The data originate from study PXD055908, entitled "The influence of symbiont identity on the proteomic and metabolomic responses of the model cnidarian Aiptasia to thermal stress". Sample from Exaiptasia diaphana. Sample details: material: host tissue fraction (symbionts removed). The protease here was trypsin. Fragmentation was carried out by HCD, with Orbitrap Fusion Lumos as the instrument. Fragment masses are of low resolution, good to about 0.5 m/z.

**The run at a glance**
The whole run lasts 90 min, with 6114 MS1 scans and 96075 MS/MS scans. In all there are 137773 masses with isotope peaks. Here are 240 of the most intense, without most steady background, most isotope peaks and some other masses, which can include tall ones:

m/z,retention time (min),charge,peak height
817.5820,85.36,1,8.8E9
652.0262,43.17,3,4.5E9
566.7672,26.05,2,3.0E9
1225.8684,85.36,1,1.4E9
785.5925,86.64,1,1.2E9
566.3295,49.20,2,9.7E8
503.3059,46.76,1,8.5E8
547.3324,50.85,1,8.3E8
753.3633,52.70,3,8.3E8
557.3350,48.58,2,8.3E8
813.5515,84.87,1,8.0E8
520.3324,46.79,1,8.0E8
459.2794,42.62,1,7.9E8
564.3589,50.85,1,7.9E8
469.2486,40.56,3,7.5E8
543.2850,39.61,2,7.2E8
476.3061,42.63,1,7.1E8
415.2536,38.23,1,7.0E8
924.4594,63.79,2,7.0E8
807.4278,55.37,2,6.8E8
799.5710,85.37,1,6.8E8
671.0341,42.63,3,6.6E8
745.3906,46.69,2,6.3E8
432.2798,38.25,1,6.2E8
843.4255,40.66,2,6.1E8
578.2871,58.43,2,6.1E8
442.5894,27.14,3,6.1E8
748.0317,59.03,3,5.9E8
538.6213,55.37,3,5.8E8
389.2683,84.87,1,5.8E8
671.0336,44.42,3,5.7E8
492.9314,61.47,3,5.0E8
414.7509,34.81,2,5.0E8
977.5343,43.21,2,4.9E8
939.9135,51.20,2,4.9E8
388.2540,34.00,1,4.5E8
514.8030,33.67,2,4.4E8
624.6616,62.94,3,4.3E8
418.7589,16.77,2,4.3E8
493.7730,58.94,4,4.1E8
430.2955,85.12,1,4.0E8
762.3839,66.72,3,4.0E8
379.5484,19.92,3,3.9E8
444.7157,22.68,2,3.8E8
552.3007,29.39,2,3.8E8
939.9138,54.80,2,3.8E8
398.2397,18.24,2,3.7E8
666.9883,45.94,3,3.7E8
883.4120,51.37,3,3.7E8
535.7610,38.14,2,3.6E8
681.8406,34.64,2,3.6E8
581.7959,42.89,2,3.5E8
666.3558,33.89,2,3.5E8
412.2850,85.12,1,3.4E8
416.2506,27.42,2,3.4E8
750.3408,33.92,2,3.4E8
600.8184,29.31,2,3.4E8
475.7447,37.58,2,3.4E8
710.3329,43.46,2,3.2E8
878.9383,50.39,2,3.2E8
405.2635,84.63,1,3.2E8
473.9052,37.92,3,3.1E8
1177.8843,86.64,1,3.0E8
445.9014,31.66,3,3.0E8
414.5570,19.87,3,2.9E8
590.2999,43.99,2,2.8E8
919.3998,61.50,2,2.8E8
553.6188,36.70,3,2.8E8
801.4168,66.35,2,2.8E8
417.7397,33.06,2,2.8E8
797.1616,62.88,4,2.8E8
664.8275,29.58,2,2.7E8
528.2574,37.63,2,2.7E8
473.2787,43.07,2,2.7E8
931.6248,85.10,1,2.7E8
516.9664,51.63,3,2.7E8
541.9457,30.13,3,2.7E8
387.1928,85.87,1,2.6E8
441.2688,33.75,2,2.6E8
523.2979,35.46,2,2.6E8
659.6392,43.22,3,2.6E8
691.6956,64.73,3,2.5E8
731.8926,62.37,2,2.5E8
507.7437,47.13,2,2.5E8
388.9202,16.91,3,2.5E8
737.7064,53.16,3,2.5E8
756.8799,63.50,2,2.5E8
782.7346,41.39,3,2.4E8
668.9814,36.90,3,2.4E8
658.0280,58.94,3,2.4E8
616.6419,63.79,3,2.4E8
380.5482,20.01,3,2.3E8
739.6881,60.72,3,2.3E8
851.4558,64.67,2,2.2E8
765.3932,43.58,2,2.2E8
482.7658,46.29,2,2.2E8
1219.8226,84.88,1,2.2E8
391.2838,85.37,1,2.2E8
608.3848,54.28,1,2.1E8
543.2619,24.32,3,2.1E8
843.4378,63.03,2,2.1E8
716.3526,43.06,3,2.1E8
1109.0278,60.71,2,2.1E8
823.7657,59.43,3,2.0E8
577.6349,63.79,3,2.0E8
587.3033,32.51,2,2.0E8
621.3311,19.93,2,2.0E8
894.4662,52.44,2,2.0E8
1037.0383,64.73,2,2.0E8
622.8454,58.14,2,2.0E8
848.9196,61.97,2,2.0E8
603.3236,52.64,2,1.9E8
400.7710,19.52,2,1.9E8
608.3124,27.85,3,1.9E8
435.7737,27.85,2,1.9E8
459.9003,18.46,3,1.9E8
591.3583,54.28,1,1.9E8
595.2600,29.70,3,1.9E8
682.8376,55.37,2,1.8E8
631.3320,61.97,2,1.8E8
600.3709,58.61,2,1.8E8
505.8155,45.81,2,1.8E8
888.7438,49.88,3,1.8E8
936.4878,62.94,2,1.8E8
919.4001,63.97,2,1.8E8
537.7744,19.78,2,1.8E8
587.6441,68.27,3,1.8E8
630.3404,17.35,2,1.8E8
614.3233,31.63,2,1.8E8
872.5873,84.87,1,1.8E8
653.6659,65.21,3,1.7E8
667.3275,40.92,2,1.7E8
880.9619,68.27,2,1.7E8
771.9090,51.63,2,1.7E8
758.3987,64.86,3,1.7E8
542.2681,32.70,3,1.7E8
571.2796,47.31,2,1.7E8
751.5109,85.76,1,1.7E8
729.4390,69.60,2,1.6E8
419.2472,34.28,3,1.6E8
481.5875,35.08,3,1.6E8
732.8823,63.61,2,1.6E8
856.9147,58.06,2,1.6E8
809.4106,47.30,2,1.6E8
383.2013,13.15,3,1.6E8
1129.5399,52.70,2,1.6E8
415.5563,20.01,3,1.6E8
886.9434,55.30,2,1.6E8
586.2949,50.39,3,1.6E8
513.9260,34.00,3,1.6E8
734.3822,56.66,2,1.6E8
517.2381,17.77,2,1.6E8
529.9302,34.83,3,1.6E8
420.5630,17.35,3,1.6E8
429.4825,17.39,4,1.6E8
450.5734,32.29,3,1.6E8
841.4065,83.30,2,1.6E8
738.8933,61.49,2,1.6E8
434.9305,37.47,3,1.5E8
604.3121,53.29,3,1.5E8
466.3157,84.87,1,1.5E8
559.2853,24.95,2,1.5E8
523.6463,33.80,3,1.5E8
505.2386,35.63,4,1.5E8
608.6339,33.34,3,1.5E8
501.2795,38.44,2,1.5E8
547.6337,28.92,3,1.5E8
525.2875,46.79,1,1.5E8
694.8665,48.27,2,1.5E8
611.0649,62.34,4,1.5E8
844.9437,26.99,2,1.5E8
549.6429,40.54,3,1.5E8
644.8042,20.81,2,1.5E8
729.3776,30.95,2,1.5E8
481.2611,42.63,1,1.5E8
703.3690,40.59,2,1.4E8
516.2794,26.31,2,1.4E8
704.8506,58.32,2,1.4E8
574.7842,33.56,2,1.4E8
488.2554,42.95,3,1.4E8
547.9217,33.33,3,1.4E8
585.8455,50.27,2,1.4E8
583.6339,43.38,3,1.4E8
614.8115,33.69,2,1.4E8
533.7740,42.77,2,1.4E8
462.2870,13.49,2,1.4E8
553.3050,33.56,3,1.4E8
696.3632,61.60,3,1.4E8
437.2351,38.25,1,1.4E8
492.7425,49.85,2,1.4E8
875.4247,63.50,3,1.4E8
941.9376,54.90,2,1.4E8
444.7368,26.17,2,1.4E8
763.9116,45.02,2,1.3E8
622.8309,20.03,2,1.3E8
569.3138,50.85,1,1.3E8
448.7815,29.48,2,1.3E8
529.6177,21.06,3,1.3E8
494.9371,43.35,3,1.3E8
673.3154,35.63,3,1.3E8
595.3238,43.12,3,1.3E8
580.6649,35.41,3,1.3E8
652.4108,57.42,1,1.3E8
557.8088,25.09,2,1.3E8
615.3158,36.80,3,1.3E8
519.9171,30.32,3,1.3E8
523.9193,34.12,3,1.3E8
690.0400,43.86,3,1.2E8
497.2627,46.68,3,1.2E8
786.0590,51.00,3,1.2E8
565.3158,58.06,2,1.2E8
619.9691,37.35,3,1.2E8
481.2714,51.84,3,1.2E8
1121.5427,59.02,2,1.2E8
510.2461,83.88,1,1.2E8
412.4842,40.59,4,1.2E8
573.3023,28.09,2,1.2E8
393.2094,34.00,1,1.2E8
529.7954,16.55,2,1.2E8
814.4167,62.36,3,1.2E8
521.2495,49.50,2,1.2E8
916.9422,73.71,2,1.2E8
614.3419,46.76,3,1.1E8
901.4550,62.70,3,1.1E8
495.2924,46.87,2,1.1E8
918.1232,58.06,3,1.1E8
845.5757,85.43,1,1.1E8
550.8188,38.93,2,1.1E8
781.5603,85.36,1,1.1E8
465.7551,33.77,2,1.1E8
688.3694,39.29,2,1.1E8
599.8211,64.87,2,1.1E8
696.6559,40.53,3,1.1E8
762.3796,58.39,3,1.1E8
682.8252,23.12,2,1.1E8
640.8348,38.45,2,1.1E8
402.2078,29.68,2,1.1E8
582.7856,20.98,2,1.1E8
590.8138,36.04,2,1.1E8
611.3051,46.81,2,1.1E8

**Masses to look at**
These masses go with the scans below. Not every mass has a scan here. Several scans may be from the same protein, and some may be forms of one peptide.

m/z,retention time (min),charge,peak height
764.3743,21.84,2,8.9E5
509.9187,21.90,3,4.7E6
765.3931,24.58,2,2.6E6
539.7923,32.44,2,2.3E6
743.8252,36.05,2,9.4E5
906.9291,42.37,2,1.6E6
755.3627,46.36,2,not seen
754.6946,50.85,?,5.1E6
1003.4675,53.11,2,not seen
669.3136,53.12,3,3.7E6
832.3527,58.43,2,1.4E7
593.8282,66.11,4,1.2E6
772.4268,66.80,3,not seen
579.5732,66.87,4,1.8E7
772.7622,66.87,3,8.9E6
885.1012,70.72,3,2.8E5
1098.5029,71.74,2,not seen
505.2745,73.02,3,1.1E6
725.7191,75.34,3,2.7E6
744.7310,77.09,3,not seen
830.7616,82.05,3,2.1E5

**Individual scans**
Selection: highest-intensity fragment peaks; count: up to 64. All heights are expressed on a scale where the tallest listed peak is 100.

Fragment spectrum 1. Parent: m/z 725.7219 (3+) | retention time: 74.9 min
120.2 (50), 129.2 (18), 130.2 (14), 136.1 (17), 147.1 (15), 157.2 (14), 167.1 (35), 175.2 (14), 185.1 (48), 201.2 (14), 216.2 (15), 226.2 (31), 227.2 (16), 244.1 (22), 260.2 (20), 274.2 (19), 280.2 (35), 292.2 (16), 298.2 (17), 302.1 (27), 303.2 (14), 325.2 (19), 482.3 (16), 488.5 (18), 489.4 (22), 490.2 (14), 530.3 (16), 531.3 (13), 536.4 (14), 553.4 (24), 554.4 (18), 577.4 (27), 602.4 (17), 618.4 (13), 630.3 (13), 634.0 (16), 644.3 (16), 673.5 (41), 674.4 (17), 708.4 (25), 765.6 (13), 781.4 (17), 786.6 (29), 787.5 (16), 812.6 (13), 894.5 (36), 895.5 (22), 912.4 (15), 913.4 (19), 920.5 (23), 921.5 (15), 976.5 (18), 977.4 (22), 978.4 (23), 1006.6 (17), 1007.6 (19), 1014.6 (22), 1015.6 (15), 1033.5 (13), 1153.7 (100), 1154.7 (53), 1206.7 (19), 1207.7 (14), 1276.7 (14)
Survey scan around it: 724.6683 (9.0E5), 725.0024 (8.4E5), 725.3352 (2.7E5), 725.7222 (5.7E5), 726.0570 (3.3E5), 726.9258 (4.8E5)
Best match: SGFIEKEEIQDLLANLDLK
Confidence: 99%
Protein: EF-hand domain-containing protein (A0A913YRM7)
Labelled peaks: 120.2 -> immonium F, 129.2 -> y1-H2O, 147.1 -> y1, 260.2 -> y2, 274.2 -> b3-H2O, 292.2 -> b3, 602.4 -> y5, 644.3 -> b6-H2O, 673.5 -> y6, 674.4 -> y6 isotope, 786.6 -> y7, 812.6 -> y14-H2O^2, 920.5 -> b8, 921.5 -> b8 isotope, 1014.6 -> y9, 1015.6 -> y9 isotope, 1033.5 -> b9, 1276.7 -> b11

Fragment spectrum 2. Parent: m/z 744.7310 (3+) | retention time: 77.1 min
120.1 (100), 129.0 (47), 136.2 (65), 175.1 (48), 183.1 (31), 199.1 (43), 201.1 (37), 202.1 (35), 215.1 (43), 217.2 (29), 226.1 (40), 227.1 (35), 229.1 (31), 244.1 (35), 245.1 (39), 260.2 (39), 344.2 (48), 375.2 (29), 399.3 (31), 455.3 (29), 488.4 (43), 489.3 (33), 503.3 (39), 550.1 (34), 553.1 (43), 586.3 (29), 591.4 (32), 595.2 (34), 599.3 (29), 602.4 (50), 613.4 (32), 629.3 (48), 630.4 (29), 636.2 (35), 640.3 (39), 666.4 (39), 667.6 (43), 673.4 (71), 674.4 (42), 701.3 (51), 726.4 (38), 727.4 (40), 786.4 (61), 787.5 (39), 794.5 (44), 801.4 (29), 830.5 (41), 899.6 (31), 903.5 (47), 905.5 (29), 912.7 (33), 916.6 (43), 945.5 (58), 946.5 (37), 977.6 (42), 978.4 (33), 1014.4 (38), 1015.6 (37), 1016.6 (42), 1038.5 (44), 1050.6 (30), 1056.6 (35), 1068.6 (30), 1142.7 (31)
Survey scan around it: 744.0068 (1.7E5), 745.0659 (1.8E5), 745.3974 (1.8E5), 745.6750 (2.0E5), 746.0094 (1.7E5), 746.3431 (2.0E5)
Relative to scan 1, this peptide measures about 57.03 Da heavier. Shared peaks include that scan's y2, y5, y6 and y7. Shifted by that mass: scan 1's b8 to 977.6.
Best match: (cam)-SGFIEKEEIQDLLANLDLK
Confidence: 65%
Protein: EF-hand domain-containing protein (A0A913YRM7), if the peptide is right
Labelled peaks: 120.1 -> immonium F, 260.2 -> y2, 375.2 -> y3, 488.4 -> y4, 591.4 -> b5, 602.4 -> y5, 667.6 -> b11^2, 673.4 -> y6, 786.4 -> y7, 787.5 -> y7 isotope, 899.6 -> y8, 977.6 -> b8, 978.4 -> b8 isotope, 1142.7 -> y10

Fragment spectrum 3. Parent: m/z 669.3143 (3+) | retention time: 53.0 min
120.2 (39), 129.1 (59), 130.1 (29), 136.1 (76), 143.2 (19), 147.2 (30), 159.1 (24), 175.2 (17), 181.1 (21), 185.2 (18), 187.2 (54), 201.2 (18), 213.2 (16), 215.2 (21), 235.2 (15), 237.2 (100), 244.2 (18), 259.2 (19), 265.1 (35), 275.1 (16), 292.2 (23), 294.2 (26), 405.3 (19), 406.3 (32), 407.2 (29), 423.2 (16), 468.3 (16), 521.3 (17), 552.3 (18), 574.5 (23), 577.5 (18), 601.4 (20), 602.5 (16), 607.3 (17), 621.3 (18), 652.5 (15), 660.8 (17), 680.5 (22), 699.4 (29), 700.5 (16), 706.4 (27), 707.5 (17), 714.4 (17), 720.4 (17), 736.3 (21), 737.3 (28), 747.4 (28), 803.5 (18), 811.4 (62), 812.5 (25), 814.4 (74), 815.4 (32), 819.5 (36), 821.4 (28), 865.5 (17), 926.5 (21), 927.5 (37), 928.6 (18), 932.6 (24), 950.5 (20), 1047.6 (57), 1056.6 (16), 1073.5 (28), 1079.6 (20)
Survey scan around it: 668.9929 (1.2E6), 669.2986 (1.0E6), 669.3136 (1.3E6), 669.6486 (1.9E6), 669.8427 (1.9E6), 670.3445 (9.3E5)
Best match: TLKEEYGEEIDFEEFK
Confidence: 99%
Protein: EF-hand domain-containing protein (A0A913YRM7)
Labelled peaks: 120.2 -> immonium F, 129.1 -> y1-H2O, 136.1 -> immonium Y, 147.2 -> y1, 187.2 -> a2, 215.2 -> b2, 294.2 -> y2, 405.3 -> y3-H2O, 423.2 -> y3, 552.3 -> y4, 601.4 -> b5, 699.4 -> y5, 700.5 -> y5 isotope, 747.4 -> b6-NH3, 803.5 -> b7-H2O, 814.4 -> y6, 815.4 -> y6 isotope, 821.4 -> b7, 927.5 -> y7, 928.6 -> y7 isotope, 950.5 -> b8, 1056.6 -> y8, 1079.6 -> b9

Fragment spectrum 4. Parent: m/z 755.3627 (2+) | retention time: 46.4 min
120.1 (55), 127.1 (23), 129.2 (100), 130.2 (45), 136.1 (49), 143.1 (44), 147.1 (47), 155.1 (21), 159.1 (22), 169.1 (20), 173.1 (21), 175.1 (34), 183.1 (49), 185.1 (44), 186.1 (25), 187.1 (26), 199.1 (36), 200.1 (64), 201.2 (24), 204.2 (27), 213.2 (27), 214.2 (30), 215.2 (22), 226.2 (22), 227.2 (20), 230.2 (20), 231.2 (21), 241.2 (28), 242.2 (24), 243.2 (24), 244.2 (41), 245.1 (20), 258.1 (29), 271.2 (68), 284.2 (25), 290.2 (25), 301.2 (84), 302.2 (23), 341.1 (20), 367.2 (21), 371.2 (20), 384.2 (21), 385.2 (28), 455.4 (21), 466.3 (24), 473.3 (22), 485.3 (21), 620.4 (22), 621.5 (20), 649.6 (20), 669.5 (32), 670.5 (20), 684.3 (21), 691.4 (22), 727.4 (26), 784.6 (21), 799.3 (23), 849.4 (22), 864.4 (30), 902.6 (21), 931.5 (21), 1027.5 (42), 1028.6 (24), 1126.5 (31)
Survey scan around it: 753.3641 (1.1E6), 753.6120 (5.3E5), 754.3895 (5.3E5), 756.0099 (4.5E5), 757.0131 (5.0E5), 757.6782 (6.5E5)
Best match: AQALVYDEFGDPGK
Confidence: 99%
Protein: Enoyl-[acyl-carrier-protein] reductase, mitochondrial (A0A913Y1F2)
Labelled peaks: 120.1 -> immonium F, 129.2 -> y1-H2O, 136.1 -> immonium Y, 147.1 -> y1, 183.1 -> b2-NH3, 187.1 -> y2-NH3, 200.1 -> b2, 204.2 -> y2, 243.2 -> a3, 271.2 -> b3, 284.2 -> y3-NH3, 301.2 -> y3, 367.2 -> b4-NH3, 384.2 -> b4, 455.4 -> a5, 466.3 -> b5-NH3, 473.3 -> y5, 620.4 -> y6, 864.4 -> y8, 1027.5 -> y9, 1028.6 -> y9 isotope, 1126.5 -> y10

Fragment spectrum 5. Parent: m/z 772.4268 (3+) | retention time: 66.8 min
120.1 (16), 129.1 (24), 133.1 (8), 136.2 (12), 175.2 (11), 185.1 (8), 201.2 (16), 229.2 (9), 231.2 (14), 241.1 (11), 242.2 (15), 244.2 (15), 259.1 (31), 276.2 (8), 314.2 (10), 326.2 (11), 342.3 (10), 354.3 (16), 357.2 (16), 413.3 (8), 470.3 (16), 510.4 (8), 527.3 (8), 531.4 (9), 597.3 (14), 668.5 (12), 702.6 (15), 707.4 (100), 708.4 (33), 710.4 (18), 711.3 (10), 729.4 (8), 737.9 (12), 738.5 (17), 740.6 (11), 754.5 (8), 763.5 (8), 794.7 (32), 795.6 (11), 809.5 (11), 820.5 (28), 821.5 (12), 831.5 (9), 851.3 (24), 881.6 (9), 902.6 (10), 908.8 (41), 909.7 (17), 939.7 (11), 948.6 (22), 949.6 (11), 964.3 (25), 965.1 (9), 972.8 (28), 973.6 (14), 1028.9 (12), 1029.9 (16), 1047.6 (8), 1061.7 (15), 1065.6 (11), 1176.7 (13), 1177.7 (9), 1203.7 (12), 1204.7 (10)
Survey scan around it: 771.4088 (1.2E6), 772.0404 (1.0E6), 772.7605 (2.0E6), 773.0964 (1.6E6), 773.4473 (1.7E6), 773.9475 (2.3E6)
Best match: EEIQDLLANLDLKIPGHQLR
Confidence: 99%
Protein: EF-hand domain-containing protein (A0A913YRM7)
Labelled peaks: 175.2 -> y1, 231.2 -> a2, 241.1 -> b2-H2O, 259.1 -> b2, 354.3 -> y6^2 or b3-H2O, 531.4 -> y9^2, 597.3 -> b5-H2O, 702.6 -> y12^2, 707.4 -> y6, 708.4 -> y6 isotope, 710.4 -> b6-H2O, 737.9 -> y13^2, 794.7 -> y14^2, 820.5 -> y7, 821.5 -> y7 isotope, 851.3 -> y15^2, 908.8 -> y16^2, 948.6 -> y8, 949.6 -> y8 isotope, 972.8 -> y17^2, 1061.7 -> y9, 1176.7 -> y10, 1177.7 -> y10 isotope

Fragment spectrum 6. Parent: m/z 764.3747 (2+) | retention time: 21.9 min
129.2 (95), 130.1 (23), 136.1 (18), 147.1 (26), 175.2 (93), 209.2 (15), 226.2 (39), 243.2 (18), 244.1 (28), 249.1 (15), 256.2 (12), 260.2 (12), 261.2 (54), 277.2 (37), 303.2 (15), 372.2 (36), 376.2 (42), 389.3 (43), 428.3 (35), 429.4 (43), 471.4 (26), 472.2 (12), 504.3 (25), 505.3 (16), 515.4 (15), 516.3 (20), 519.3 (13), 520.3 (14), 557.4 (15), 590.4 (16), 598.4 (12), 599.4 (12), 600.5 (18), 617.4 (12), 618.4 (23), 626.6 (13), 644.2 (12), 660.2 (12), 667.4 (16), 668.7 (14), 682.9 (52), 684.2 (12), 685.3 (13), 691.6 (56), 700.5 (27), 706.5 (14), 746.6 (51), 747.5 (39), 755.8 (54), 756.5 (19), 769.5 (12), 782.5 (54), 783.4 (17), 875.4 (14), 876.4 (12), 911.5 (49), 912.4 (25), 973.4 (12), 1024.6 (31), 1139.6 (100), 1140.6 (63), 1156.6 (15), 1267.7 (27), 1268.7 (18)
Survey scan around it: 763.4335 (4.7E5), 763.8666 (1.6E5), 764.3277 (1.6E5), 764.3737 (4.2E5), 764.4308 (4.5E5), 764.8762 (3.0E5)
Best match: YREAFDELDKNK
Confidence: 99%
Protein: EF-hand domain-containing protein (A0A913YRM7)
Labelled peaks: 129.2 -> y1-H2O, 147.1 -> y1, 243.2 -> y2-H2O, 261.2 -> y2, 303.2 -> b2-NH3, 389.3 -> y3, 504.3 -> y4, 520.3 -> b4, 600.5 -> y5-NH3, 617.4 -> y5, 667.4 -> b5, 682.9 -> y11^2, 691.6 -> b11^2, 746.6 -> y6, 755.8 -> precursor-H2O^2, 782.5 -> b6, 783.4 -> b6 isotope, 911.5 -> b7, 912.4 -> b7 isotope, 1024.6 -> b8, 1139.6 -> b9, 1140.6 -> b9 isotope, 1267.7 -> b10, 1268.7 -> b10 isotope

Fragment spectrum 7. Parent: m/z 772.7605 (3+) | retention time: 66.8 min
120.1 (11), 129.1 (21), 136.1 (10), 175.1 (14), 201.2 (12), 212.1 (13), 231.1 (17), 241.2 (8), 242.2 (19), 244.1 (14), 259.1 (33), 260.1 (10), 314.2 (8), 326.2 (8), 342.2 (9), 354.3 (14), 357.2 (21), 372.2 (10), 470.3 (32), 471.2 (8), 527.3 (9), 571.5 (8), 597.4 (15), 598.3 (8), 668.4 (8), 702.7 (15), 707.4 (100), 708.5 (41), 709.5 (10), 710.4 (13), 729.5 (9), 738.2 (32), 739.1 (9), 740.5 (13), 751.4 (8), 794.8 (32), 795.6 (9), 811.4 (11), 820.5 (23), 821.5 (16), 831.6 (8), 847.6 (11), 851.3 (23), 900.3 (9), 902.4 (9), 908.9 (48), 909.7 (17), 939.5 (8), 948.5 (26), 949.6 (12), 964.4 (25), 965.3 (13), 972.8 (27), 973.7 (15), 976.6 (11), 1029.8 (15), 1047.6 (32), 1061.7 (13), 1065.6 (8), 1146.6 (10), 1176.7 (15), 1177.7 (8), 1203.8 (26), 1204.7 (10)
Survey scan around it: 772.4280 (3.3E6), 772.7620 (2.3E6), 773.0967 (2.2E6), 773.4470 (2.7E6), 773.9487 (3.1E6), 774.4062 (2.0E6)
Best match: EEIQDLLANLDLKIPGHQLR selected as M+1
Confidence: 75%
Runners-up: EEIQDLLAN(deam)LDLKIPGHQLR (20%)
The extra dalton could be deamidation or an isotope peak.
Protein: EF-hand domain-containing protein (A0A913YRM7)
Labelled peaks for the leading candidate: 175.1 -> y1, 231.1 -> a2, 241.2 -> b2-H2O, 259.1 -> b2, 354.3 -> y6^2 or b3-H2O, 372.2 -> b3, 597.4 -> b5-H2O, 702.7 -> y12^2, 707.4 -> y6, 708.5 -> y6 isotope, 710.4 -> b6-H2O, 738.2 -> y13^2, 794.8 -> y14^2, 820.5 -> y7, 821.5 -> y7 isotope, 851.3 -> y15^2, 908.9 -> y16^2, 948.5 -> y8, 949.6 -> y8 isotope, 972.8 -> y17^2, 1061.7 -> y9, 1176.7 -> y10, 1177.7 -> y10 isotope

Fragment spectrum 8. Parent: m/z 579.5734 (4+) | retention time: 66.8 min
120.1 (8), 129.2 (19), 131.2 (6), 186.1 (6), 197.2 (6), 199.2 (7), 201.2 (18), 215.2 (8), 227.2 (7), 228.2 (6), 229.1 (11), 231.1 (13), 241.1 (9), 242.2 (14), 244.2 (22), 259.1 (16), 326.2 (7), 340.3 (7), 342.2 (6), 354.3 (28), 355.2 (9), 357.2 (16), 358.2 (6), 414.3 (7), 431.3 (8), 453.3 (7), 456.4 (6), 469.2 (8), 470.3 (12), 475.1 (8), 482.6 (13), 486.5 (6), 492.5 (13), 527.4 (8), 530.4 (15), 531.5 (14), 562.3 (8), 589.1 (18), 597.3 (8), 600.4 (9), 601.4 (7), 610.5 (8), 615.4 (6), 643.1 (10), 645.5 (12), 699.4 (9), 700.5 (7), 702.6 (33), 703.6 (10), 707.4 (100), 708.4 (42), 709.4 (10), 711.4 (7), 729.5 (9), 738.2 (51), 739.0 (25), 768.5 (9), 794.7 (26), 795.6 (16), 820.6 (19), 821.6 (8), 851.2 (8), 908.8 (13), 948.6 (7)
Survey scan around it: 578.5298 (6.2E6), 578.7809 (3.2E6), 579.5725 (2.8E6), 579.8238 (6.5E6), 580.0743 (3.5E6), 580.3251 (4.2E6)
Same neutral mass as scan 5, in a different charge state and at about the same time. Recurring here: scan 5's y6, y7, y8, y12^2, y13^2, y14^2, y15^2 and y16^2.
Best match: EEIQDLLANLDLKIPGHQLR
Confidence: 99%
Protein: EF-hand domain-containing protein (A0A913YRM7)
Labelled peaks: 231.1 -> a2, 241.1 -> b2-H2O, 259.1 -> b2, 354.3 -> b3-H2O or y6^2, 475.1 -> y8^2, 492.5 -> y13^3, 530.4 -> y14^3, 589.1 -> y10^2, 597.3 -> b5-H2O, 610.5 -> y5, 615.4 -> b5, 645.5 -> y11^2, 702.6 -> y12^2, 707.4 -> y6, 708.4 -> y6 isotope, 711.4 -> b6-NH3, 738.2 -> y13^2, 794.7 -> y14^2, 820.6 -> y7, 821.6 -> y7 isotope, 851.2 -> y15^2, 908.8 -> y16^2, 948.6 -> y8

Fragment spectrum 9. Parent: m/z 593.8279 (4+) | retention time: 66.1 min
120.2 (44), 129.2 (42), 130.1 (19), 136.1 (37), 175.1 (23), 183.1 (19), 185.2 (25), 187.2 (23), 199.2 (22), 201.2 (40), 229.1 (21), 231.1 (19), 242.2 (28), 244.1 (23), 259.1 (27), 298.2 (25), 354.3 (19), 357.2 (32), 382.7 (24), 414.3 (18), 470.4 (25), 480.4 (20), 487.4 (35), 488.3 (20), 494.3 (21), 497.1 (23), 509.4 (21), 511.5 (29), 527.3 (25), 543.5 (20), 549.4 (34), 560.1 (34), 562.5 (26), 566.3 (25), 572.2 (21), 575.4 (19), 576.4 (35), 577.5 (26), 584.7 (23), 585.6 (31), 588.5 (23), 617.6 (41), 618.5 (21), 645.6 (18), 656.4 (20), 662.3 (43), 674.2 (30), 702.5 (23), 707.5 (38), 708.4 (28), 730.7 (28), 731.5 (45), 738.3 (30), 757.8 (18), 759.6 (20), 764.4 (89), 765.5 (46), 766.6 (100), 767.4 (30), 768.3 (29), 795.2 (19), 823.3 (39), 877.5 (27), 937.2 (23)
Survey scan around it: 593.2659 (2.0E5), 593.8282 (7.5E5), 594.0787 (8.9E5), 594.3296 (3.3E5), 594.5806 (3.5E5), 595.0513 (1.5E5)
Best match: unassigned

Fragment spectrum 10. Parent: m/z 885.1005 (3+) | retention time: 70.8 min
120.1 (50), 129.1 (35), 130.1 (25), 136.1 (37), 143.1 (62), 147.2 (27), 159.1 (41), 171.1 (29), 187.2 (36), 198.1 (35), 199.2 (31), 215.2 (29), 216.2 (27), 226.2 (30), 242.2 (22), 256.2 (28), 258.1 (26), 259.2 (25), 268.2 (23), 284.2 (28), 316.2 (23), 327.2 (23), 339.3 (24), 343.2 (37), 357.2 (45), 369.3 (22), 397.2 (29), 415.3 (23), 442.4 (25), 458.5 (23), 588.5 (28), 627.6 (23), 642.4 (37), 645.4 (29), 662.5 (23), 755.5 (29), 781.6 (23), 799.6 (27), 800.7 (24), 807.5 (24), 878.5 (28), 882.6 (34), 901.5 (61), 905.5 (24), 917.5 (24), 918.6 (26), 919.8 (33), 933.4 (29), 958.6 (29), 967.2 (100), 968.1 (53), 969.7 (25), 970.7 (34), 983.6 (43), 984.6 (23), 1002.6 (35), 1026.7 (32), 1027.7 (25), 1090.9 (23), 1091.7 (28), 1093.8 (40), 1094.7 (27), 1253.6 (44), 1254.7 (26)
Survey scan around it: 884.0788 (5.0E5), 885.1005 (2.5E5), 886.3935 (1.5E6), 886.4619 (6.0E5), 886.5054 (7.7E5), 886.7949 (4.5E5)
Best match: ASGAWELTAELASIC(cam)GTQLDEFRK
Confidence: 90%
Protein: von Willebrand factor A domain-containing protein 5A (A0A913YFS8)
Labelled peaks: 120.1 -> immonium F, 129.1 -> y1-H2O, 147.2 -> y1, 198.1 -> b3-H2O, 627.6 -> y10^2, 807.5 -> y6, 917.5 -> y7-H2O, 919.8 -> y16^2, 1026.7 -> y18^2, 1090.9 -> y19^2, 1093.8 -> y9 or b21-H2O^2, 1253.6 -> y10, 1254.7 -> y10 isotope

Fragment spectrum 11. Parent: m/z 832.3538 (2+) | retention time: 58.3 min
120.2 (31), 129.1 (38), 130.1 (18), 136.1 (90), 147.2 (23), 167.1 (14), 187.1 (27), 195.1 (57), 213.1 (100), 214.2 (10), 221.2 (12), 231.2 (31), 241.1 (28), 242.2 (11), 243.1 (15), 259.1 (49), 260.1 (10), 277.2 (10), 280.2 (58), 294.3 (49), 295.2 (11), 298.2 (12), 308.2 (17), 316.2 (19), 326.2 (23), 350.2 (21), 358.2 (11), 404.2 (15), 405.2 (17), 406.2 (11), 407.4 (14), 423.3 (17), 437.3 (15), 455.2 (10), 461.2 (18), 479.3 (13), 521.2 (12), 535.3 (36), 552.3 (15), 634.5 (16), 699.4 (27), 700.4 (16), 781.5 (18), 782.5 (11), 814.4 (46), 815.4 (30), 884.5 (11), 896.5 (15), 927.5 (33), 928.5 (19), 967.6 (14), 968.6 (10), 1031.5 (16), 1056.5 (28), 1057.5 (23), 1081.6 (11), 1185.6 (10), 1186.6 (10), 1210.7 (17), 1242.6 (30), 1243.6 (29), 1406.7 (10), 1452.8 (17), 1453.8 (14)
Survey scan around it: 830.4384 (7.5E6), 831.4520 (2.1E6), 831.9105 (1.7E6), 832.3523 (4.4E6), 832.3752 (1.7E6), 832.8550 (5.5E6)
Relative to scan 3, this peptide measures about 342.23 Da lighter. Recurring here: scan 3's y1, y2, y3, y4, y5, y6, y7 and y8. Shifted by that mass: that scan's b5 to 259.1 (b2 here), b7 to 479.3 (b4 here).
Best match: EEYGEEIDFEEFK
Confidence: 99%
Protein: EF-hand domain-containing protein (A0A913YRM7)
Labelled peaks: 120.2 -> immonium F, 129.1 -> y1-H2O, 136.1 -> immonium Y, 147.2 -> y1, 231.2 -> a2, 241.1 -> b2-H2O, 259.1 -> b2, 277.2 -> y2-NH3, 294.3 -> y2, 404.2 -> b3-H2O, 405.2 -> y3-H2O or b3-NH3, 423.3 -> y3, 461.2 -> b4-H2O, 479.3 -> b4, 535.3 -> y4-NH3, 552.3 -> y4, 699.4 -> y5, 700.4 -> y5 isotope, 814.4 -> y6, 815.4 -> y6 isotope, 927.5 -> y7, 928.5 -> y7 isotope, 1056.5 -> y8, 1057.5 -> y8 isotope, 1185.6 -> y9, 1242.6 -> y10, 1243.6 -> y10 isotope

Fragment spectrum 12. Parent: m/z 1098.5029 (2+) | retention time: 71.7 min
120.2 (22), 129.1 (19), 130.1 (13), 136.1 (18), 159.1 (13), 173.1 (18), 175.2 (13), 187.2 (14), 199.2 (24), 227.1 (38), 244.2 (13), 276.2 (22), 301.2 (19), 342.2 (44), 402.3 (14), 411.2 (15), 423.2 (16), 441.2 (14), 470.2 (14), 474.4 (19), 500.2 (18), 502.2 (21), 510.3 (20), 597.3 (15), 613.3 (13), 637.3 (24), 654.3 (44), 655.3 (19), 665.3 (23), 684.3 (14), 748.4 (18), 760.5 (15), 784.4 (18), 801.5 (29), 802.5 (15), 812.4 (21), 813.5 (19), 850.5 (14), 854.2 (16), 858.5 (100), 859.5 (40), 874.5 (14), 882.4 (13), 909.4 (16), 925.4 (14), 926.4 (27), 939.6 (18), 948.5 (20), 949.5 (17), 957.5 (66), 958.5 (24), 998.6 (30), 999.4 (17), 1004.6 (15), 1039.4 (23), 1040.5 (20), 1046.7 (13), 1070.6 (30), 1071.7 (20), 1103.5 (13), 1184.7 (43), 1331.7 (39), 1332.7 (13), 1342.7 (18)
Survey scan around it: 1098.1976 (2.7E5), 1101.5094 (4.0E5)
Best match: SLPEDC(cam)YFNIVGFGSSFEK
Confidence: 99%
Protein: von Willebrand factor A domain-containing protein 5A (A0A913YFS8)
Labelled peaks: 120.2 -> immonium F, 129.1 -> y1-H2O, 136.1 -> immonium Y, 173.1 -> a2, 276.2 -> y2, 423.2 -> y3, 510.3 -> y4, 597.3 -> y5, 654.3 -> y6, 655.3 -> y6 isotope, 684.3 -> b6-H2O, 784.4 -> y7-NH3, 801.5 -> y7, 802.5 -> y7 isotope, 858.5 -> y8, 859.5 -> y8 isotope, 957.5 -> y9, 958.5 -> y9 isotope, 998.6 -> y17^2, 1070.6 -> y10, 1071.7 -> y10 isotope, 1184.7 -> y11, 1331.7 -> y12, 1332.7 -> y12 isotope

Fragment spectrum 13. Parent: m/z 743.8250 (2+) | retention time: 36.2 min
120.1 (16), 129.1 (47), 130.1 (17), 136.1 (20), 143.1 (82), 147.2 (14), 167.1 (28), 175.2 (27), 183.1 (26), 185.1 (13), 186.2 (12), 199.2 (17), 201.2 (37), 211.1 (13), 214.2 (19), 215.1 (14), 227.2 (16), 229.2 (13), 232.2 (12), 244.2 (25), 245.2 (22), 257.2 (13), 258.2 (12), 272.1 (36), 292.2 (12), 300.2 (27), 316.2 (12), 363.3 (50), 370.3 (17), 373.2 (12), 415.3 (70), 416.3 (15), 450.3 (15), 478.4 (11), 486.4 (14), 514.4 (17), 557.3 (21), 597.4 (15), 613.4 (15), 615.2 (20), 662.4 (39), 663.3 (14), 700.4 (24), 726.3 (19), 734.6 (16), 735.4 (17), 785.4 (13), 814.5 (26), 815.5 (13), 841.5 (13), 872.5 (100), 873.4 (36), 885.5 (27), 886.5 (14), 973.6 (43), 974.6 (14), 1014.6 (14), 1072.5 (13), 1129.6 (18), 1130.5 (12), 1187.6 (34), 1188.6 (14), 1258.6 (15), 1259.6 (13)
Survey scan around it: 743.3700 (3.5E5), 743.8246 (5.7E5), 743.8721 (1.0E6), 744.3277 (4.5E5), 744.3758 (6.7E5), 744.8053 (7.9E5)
Best match: EVEDEANSYFQR
Confidence: 99%
Protein: CCR4-NOT transcription complex subunit 1 (A0A913YFB7)
Labelled peaks: 120.1 -> immonium F, 136.1 -> immonium Y, 175.2 -> y1, 201.2 -> a2, 211.1 -> b2-H2O, 229.2 -> b2, 450.3 -> y3, 613.4 -> y4, 700.4 -> y5, 814.5 -> y6, 815.5 -> y6 isotope, 885.5 -> y7, 886.5 -> y7 isotope, 1014.6 -> y8, 1129.6 -> y9, 1130.5 -> y9 isotope, 1258.6 -> y10, 1259.6 -> y10 isotope

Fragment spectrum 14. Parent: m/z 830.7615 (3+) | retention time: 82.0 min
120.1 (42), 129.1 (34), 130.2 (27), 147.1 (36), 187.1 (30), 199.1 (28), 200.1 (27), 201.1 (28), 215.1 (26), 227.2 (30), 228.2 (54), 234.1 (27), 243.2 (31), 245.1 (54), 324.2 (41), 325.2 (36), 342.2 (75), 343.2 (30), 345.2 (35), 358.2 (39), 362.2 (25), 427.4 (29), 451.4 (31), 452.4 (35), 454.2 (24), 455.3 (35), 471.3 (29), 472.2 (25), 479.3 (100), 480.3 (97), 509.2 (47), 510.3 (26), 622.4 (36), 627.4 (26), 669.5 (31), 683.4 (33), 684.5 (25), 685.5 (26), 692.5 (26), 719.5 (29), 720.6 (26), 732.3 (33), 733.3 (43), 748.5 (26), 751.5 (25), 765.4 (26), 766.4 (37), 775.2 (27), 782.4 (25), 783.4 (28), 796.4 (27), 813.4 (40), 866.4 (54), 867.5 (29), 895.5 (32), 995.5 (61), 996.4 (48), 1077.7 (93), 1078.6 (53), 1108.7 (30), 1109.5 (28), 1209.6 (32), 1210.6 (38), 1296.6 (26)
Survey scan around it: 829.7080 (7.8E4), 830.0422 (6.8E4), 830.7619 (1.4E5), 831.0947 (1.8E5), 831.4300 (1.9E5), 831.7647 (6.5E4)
Best match: LNNILDVLGNQSTLEDELFQSK
Confidence: 99%
Protein: Uncharacterized protein (A0A913WT23)
Labelled peaks: 120.1 -> immonium F, 129.1 -> y1-H2O, 147.1 -> y1, 228.2 -> b2, 234.1 -> y2, 324.2 -> b3-H2O, 342.2 -> b3, 362.2 -> y3, 455.3 -> b4, 509.2 -> y4, 622.4 -> y5, 683.4 -> b6, 748.5 -> b14^2, 751.5 -> y6, 765.4 -> b7-NH3, 782.4 -> b7, 813.4 -> b15^2, 866.4 -> y7, 867.5 -> y7 isotope, 895.5 -> b8, 995.5 -> y8, 996.4 -> y8 isotope, 1108.7 -> y9, 1209.6 -> y10, 1296.6 -> y11

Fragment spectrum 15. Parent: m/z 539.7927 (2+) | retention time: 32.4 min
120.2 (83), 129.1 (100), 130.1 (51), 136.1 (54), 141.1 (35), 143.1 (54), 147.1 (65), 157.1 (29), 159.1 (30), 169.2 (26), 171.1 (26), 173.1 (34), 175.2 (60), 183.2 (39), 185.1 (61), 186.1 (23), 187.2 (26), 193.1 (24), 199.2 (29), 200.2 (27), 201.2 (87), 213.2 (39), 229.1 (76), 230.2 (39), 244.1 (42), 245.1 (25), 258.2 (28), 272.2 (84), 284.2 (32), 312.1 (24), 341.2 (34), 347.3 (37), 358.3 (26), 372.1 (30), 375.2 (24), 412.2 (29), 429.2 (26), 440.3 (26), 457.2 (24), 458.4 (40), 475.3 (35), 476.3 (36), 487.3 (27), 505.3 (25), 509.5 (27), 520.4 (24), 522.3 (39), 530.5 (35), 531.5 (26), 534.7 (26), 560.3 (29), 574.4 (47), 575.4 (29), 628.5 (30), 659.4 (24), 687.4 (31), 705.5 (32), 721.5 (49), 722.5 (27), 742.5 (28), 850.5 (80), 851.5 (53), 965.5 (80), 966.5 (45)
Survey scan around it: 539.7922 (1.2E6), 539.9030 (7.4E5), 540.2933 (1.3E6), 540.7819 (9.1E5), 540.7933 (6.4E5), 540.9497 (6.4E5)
Best match: LDEFVQTVK
Confidence: 98%
Protein: Uncharacterized protein (A0A913WT23)
Labelled peaks: 120.2 -> immonium F, 129.1 -> y1-H2O, 147.1 -> y1, 201.2 -> a2, 229.1 -> b2, 347.3 -> y3, 358.3 -> b3, 475.3 -> y4, 487.3 -> b4-H2O, 505.3 -> b4, 574.4 -> y5, 721.5 -> y6, 722.5 -> y6 isotope, 850.5 -> y7, 851.5 -> y7 isotope, 965.5 -> y8, 966.5 -> y8 isotope

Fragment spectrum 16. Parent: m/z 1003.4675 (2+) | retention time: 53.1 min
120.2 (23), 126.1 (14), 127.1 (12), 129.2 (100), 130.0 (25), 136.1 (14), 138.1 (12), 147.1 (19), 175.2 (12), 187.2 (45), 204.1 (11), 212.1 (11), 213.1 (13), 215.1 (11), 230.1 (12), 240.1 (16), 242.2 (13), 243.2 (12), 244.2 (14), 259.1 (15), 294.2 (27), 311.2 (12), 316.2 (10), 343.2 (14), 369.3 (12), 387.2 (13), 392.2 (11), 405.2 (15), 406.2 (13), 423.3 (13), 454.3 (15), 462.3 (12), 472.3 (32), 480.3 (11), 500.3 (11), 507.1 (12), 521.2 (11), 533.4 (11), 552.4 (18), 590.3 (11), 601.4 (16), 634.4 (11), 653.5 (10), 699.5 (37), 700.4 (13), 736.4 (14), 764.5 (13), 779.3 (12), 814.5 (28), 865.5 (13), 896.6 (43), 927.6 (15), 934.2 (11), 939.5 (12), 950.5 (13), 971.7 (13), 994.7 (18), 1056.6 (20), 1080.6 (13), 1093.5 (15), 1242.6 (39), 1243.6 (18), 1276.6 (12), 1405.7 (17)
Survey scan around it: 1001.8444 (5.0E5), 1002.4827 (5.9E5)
The same neutral mass as scan 3, at another charge and at about the same time. The peaks in common include scan 3's y1, y2, y3, y4, y5, y6, y7 and y8.
Best match: TLKEEYGEEIDFEEFK
Confidence: 99%
Protein: EF-hand domain-containing protein (A0A913YRM7)
Labelled peaks: 120.2 -> immonium F, 129.2 -> y1-H2O, 136.1 -> immonium Y, 147.1 -> y1, 187.2 -> a2, 215.1 -> b2, 294.2 -> y2, 343.2 -> b3, 423.3 -> y3, 454.3 -> b4-H2O, 472.3 -> b4, 552.4 -> y4, 601.4 -> b5, 699.5 -> y5, 700.4 -> y5 isotope, 736.4 -> a6, 764.5 -> b6, 814.5 -> y6, 896.6 -> y14^2, 927.6 -> y7, 950.5 -> b8, 994.7 -> precursor-H2O^2, 1056.6 -> y8, 1242.6 -> y10, 1243.6 -> y10 isotope, 1405.7 -> y11

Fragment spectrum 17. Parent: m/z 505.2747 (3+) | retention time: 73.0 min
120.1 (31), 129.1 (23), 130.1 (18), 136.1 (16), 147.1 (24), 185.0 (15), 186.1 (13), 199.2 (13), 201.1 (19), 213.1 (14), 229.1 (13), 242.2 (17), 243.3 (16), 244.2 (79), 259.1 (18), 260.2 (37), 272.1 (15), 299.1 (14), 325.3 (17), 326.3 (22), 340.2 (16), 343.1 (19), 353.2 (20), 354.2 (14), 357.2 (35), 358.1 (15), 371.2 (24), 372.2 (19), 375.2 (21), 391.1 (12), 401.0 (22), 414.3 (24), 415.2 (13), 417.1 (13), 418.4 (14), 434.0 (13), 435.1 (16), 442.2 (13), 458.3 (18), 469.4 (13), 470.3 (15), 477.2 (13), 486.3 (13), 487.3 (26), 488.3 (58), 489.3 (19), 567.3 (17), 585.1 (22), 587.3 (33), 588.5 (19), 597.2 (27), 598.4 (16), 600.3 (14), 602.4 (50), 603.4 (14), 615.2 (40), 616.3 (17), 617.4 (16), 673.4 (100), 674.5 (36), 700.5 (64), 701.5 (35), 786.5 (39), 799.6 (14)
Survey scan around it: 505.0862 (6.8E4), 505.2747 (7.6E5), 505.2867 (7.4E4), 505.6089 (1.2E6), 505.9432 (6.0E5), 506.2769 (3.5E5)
Relative to scan 1, this peptide measures about 661.34 Da lighter. Shared peaks include scan 1's y1, y2, y5, y6 and y7. Shifted by that mass: scan 1's b8 to 259.1 (b2 here), b11 to 615.2 (b5 here).
Best match: EEIQDLLANLDLK
Confidence: 99%
Protein: EF-hand domain-containing protein (A0A913YRM7)
Labelled peaks: 129.1 -> y1-H2O, 147.1 -> y1, 242.2 -> y2-H2O, 259.1 -> b2, 260.2 -> y2, 357.2 -> y3-H2O, 375.2 -> y3, 470.3 -> y4-H2O, 488.3 -> y4, 489.3 -> y4 isotope, 587.3 -> a5, 597.2 -> b5-H2O, 602.4 -> y5, 603.4 -> y5 isotope, 615.2 -> b5, 616.3 -> b5 isotope, 673.4 -> y6, 674.5 -> y6 isotope, 786.5 -> y7

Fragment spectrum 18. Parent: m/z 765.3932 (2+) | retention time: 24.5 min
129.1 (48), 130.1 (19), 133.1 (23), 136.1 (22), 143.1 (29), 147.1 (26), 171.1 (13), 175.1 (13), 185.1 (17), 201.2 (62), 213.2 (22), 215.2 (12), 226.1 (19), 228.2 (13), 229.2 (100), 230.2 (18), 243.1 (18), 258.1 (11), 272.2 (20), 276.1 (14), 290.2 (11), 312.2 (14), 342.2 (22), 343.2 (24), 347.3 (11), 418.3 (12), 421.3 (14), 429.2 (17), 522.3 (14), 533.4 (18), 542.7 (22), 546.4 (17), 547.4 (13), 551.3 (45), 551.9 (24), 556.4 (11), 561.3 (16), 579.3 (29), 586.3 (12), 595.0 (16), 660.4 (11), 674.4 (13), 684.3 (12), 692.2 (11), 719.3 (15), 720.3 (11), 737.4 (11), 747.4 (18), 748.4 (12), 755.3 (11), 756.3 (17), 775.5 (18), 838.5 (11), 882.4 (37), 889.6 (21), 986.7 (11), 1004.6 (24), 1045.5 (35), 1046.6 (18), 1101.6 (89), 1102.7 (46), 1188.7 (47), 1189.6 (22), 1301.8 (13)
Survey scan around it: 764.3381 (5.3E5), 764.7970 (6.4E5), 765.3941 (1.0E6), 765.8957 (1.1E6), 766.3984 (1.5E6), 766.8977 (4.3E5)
Best match: VEISPDNTQQATVK
Confidence: 99%
Protein: von Willebrand factor A domain-containing protein 5A (A0A913YFS8)
Labelled peaks: 129.1 -> y1-H2O, 147.1 -> y1, 201.2 -> a2, 228.2 -> y2-H2O, 229.2 -> b2, 342.2 -> b3, 347.3 -> y3, 418.3 -> y4, 429.2 -> b4, 546.4 -> y5, 551.3 -> y10^2, 595.0 -> y11^2, 674.4 -> y6, 737.4 -> b7-H2O, 755.3 -> b7, 756.3 -> precursor-H2O^2, 775.5 -> y7, 838.5 -> b8-H2O, 889.6 -> y8, 1004.6 -> y9, 1101.6 -> y10, 1102.7 -> y10 isotope, 1188.7 -> y11, 1189.6 -> y11 isotope, 1301.8 -> y12

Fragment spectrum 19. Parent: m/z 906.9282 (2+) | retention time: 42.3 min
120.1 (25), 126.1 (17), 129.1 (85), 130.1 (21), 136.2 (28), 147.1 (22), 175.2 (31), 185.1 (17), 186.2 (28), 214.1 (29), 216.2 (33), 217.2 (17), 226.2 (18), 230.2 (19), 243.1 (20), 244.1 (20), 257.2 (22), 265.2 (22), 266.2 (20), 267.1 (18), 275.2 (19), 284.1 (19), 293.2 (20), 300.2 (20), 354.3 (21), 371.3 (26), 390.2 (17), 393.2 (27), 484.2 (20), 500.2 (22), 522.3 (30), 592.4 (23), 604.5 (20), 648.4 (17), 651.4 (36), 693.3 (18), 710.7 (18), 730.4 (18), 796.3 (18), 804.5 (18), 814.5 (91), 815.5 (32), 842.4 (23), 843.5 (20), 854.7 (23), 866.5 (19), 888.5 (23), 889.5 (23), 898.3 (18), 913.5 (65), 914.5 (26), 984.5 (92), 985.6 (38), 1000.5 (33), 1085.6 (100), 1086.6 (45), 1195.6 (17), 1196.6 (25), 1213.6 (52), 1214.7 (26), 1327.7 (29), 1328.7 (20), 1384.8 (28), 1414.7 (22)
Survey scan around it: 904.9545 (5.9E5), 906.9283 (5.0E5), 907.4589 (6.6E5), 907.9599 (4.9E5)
Best match: VGGANSNQTAVYEEFAR
Confidence: 99%
Protein: CCR4-NOT transcription complex subunit 1 (A0A913YFB7)
Labelled peaks: 120.1 -> immonium F, 129.1 -> a2, 136.2 -> immonium Y, 175.2 -> y1, 186.2 -> a3, 214.1 -> b3, 257.2 -> a4, 371.3 -> a5, 393.2 -> y3, 522.3 -> y4, 651.4 -> y5, 796.3 -> y6-H2O, 814.5 -> y6, 815.5 -> y6 isotope, 913.5 -> y7, 914.5 -> y7 isotope, 984.5 -> y8, 985.6 -> y8 isotope, 1085.6 -> y9, 1086.6 -> y9 isotope, 1195.6 -> y10-H2O, 1196.6 -> y10-NH3, 1213.6 -> y10, 1214.7 -> y10 isotope, 1327.7 -> y11, 1328.7 -> y11 isotope, 1414.7 -> y12

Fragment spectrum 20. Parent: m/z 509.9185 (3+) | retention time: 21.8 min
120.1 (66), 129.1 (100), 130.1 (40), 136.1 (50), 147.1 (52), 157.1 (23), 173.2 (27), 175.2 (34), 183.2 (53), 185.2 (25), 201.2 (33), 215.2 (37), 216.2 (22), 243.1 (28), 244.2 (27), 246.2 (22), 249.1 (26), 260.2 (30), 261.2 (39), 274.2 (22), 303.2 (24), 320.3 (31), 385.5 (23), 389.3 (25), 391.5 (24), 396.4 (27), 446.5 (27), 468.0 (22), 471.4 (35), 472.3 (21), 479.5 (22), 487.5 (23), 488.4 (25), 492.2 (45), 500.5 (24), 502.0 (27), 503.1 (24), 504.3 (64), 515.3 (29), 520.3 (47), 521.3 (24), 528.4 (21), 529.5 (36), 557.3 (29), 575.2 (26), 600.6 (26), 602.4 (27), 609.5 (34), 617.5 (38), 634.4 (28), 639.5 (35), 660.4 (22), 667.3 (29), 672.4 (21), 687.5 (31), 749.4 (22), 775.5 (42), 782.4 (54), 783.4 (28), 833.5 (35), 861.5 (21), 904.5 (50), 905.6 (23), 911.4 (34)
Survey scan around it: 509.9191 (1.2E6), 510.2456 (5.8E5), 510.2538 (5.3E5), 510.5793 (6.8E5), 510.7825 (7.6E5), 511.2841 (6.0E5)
The same neutral mass as scan 6, in a different charge state and at about the same time. Recurring here: that scan's b5, b6, b7, y1, y2, y3, y4 and y5.
Best match: YREAFDELDKNK
Confidence: 99%
Protein: EF-hand domain-containing protein (A0A913YRM7)
Labelled peaks: 120.1 -> immonium F, 129.1 -> y1-H2O, 136.1 -> immonium Y, 147.1 -> y1, 243.1 -> y2-H2O, 261.2 -> y2, 303.2 -> b2-NH3, 320.3 -> b2, 389.3 -> y3, 504.3 -> y4, 520.3 -> b4, 617.5 -> y5, 634.4 -> b10^2, 667.3 -> b5, 782.4 -> b6, 783.4 -> b6 isotope, 861.5 -> y7, 911.4 -> b7

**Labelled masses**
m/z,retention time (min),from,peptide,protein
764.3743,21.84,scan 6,YREAFDELDKNK,EF-hand domain-containing protein (A0A913YRM7)
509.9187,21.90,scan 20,YREAFDELDKNK,EF-hand domain-containing protein (A0A913YRM7)
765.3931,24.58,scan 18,VEISPDNTQQATVK,von Willebrand factor A domain-containing protein 5A (A0A913YFS8)
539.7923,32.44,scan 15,LDEFVQTVK,Uncharacterized protein (A0A913WT23)
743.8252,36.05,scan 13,EVEDEANSYFQR,CCR4-NOT transcription complex subunit 1 (A0A913YFB7)
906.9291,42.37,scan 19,VGGANSNQTAVYEEFAR,CCR4-NOT transcription complex subunit 1 (A0A913YFB7)
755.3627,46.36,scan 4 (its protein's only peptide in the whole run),AQALVYDEFGDPGK,"Enoyl-[acyl-carrier-protein] reductase, mitochondrial (A0A913Y1F2) (rests on one peptide)"
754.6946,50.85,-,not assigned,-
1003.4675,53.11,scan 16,TLKEEYGEEIDFEEFK,EF-hand domain-containing protein (A0A913YRM7)
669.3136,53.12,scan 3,TLKEEYGEEIDFEEFK,EF-hand domain-containing protein (A0A913YRM7)
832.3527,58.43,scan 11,EEYGEEIDFEEFK,EF-hand domain-containing protein (A0A913YRM7)
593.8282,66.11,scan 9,not assigned,-
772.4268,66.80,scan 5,EEIQDLLANLDLKIPGHQLR,EF-hand domain-containing protein (A0A913YRM7)
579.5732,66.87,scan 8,EEIQDLLANLDLKIPGHQLR,EF-hand domain-containing protein (A0A913YRM7)
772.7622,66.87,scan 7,EEIQDLLANLDLKIPGHQLR selected as M+1 (uncertain),EF-hand domain-containing protein (A0A913YRM7)
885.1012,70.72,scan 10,ASGAWELTAELASIC(cam)GTQLDEFRK,von Willebrand factor A domain-containing protein 5A (A0A913YFS8)
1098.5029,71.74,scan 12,SLPEDC(cam)YFNIVGFGSSFEK,von Willebrand factor A domain-containing protein 5A (A0A913YFS8)
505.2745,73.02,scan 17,EEIQDLLANLDLK,EF-hand domain-containing protein (A0A913YRM7)
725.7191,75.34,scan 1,SGFIEKEEIQDLLANLDLK,EF-hand domain-containing protein (A0A913YRM7)
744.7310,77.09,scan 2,(cam)-SGFIEKEEIQDLLANLDLK (uncertain),"EF-hand domain-containing protein (A0A913YRM7), if the peptide is right"
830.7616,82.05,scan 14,LNNILDVLGNQSTLEDELFQSK,Uncharacterized protein (A0A913WT23)

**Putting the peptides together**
- Scans 1, 3, 5, 6, 7, 8, 11, 16, 17 and 20: 6 peptides of EF-hand domain-containing protein (A0A913YRM7). These scans cover residues 19-72 of its 79 residues. Scan 2 may belong here too.
- Scans 10, 12 and 18: 3 peptides of von Willebrand factor A domain-containing protein 5A (A0A913YFS8). These scans cover residues 200-213, 304-322 and 1500-1523 of its 1969 residues.
- Scans 13 and 19: 2 peptides of CCR4-NOT transcription complex subunit 1 (A0A913YFB7). These scans cover residues 573-584 and 1307-1323 of its 2159 residues.
- Scans 14 and 15: 2 peptides of Uncharacterized protein (A0A913WT23). These scans cover residues 35-56 and 140-148 of its 156 residues.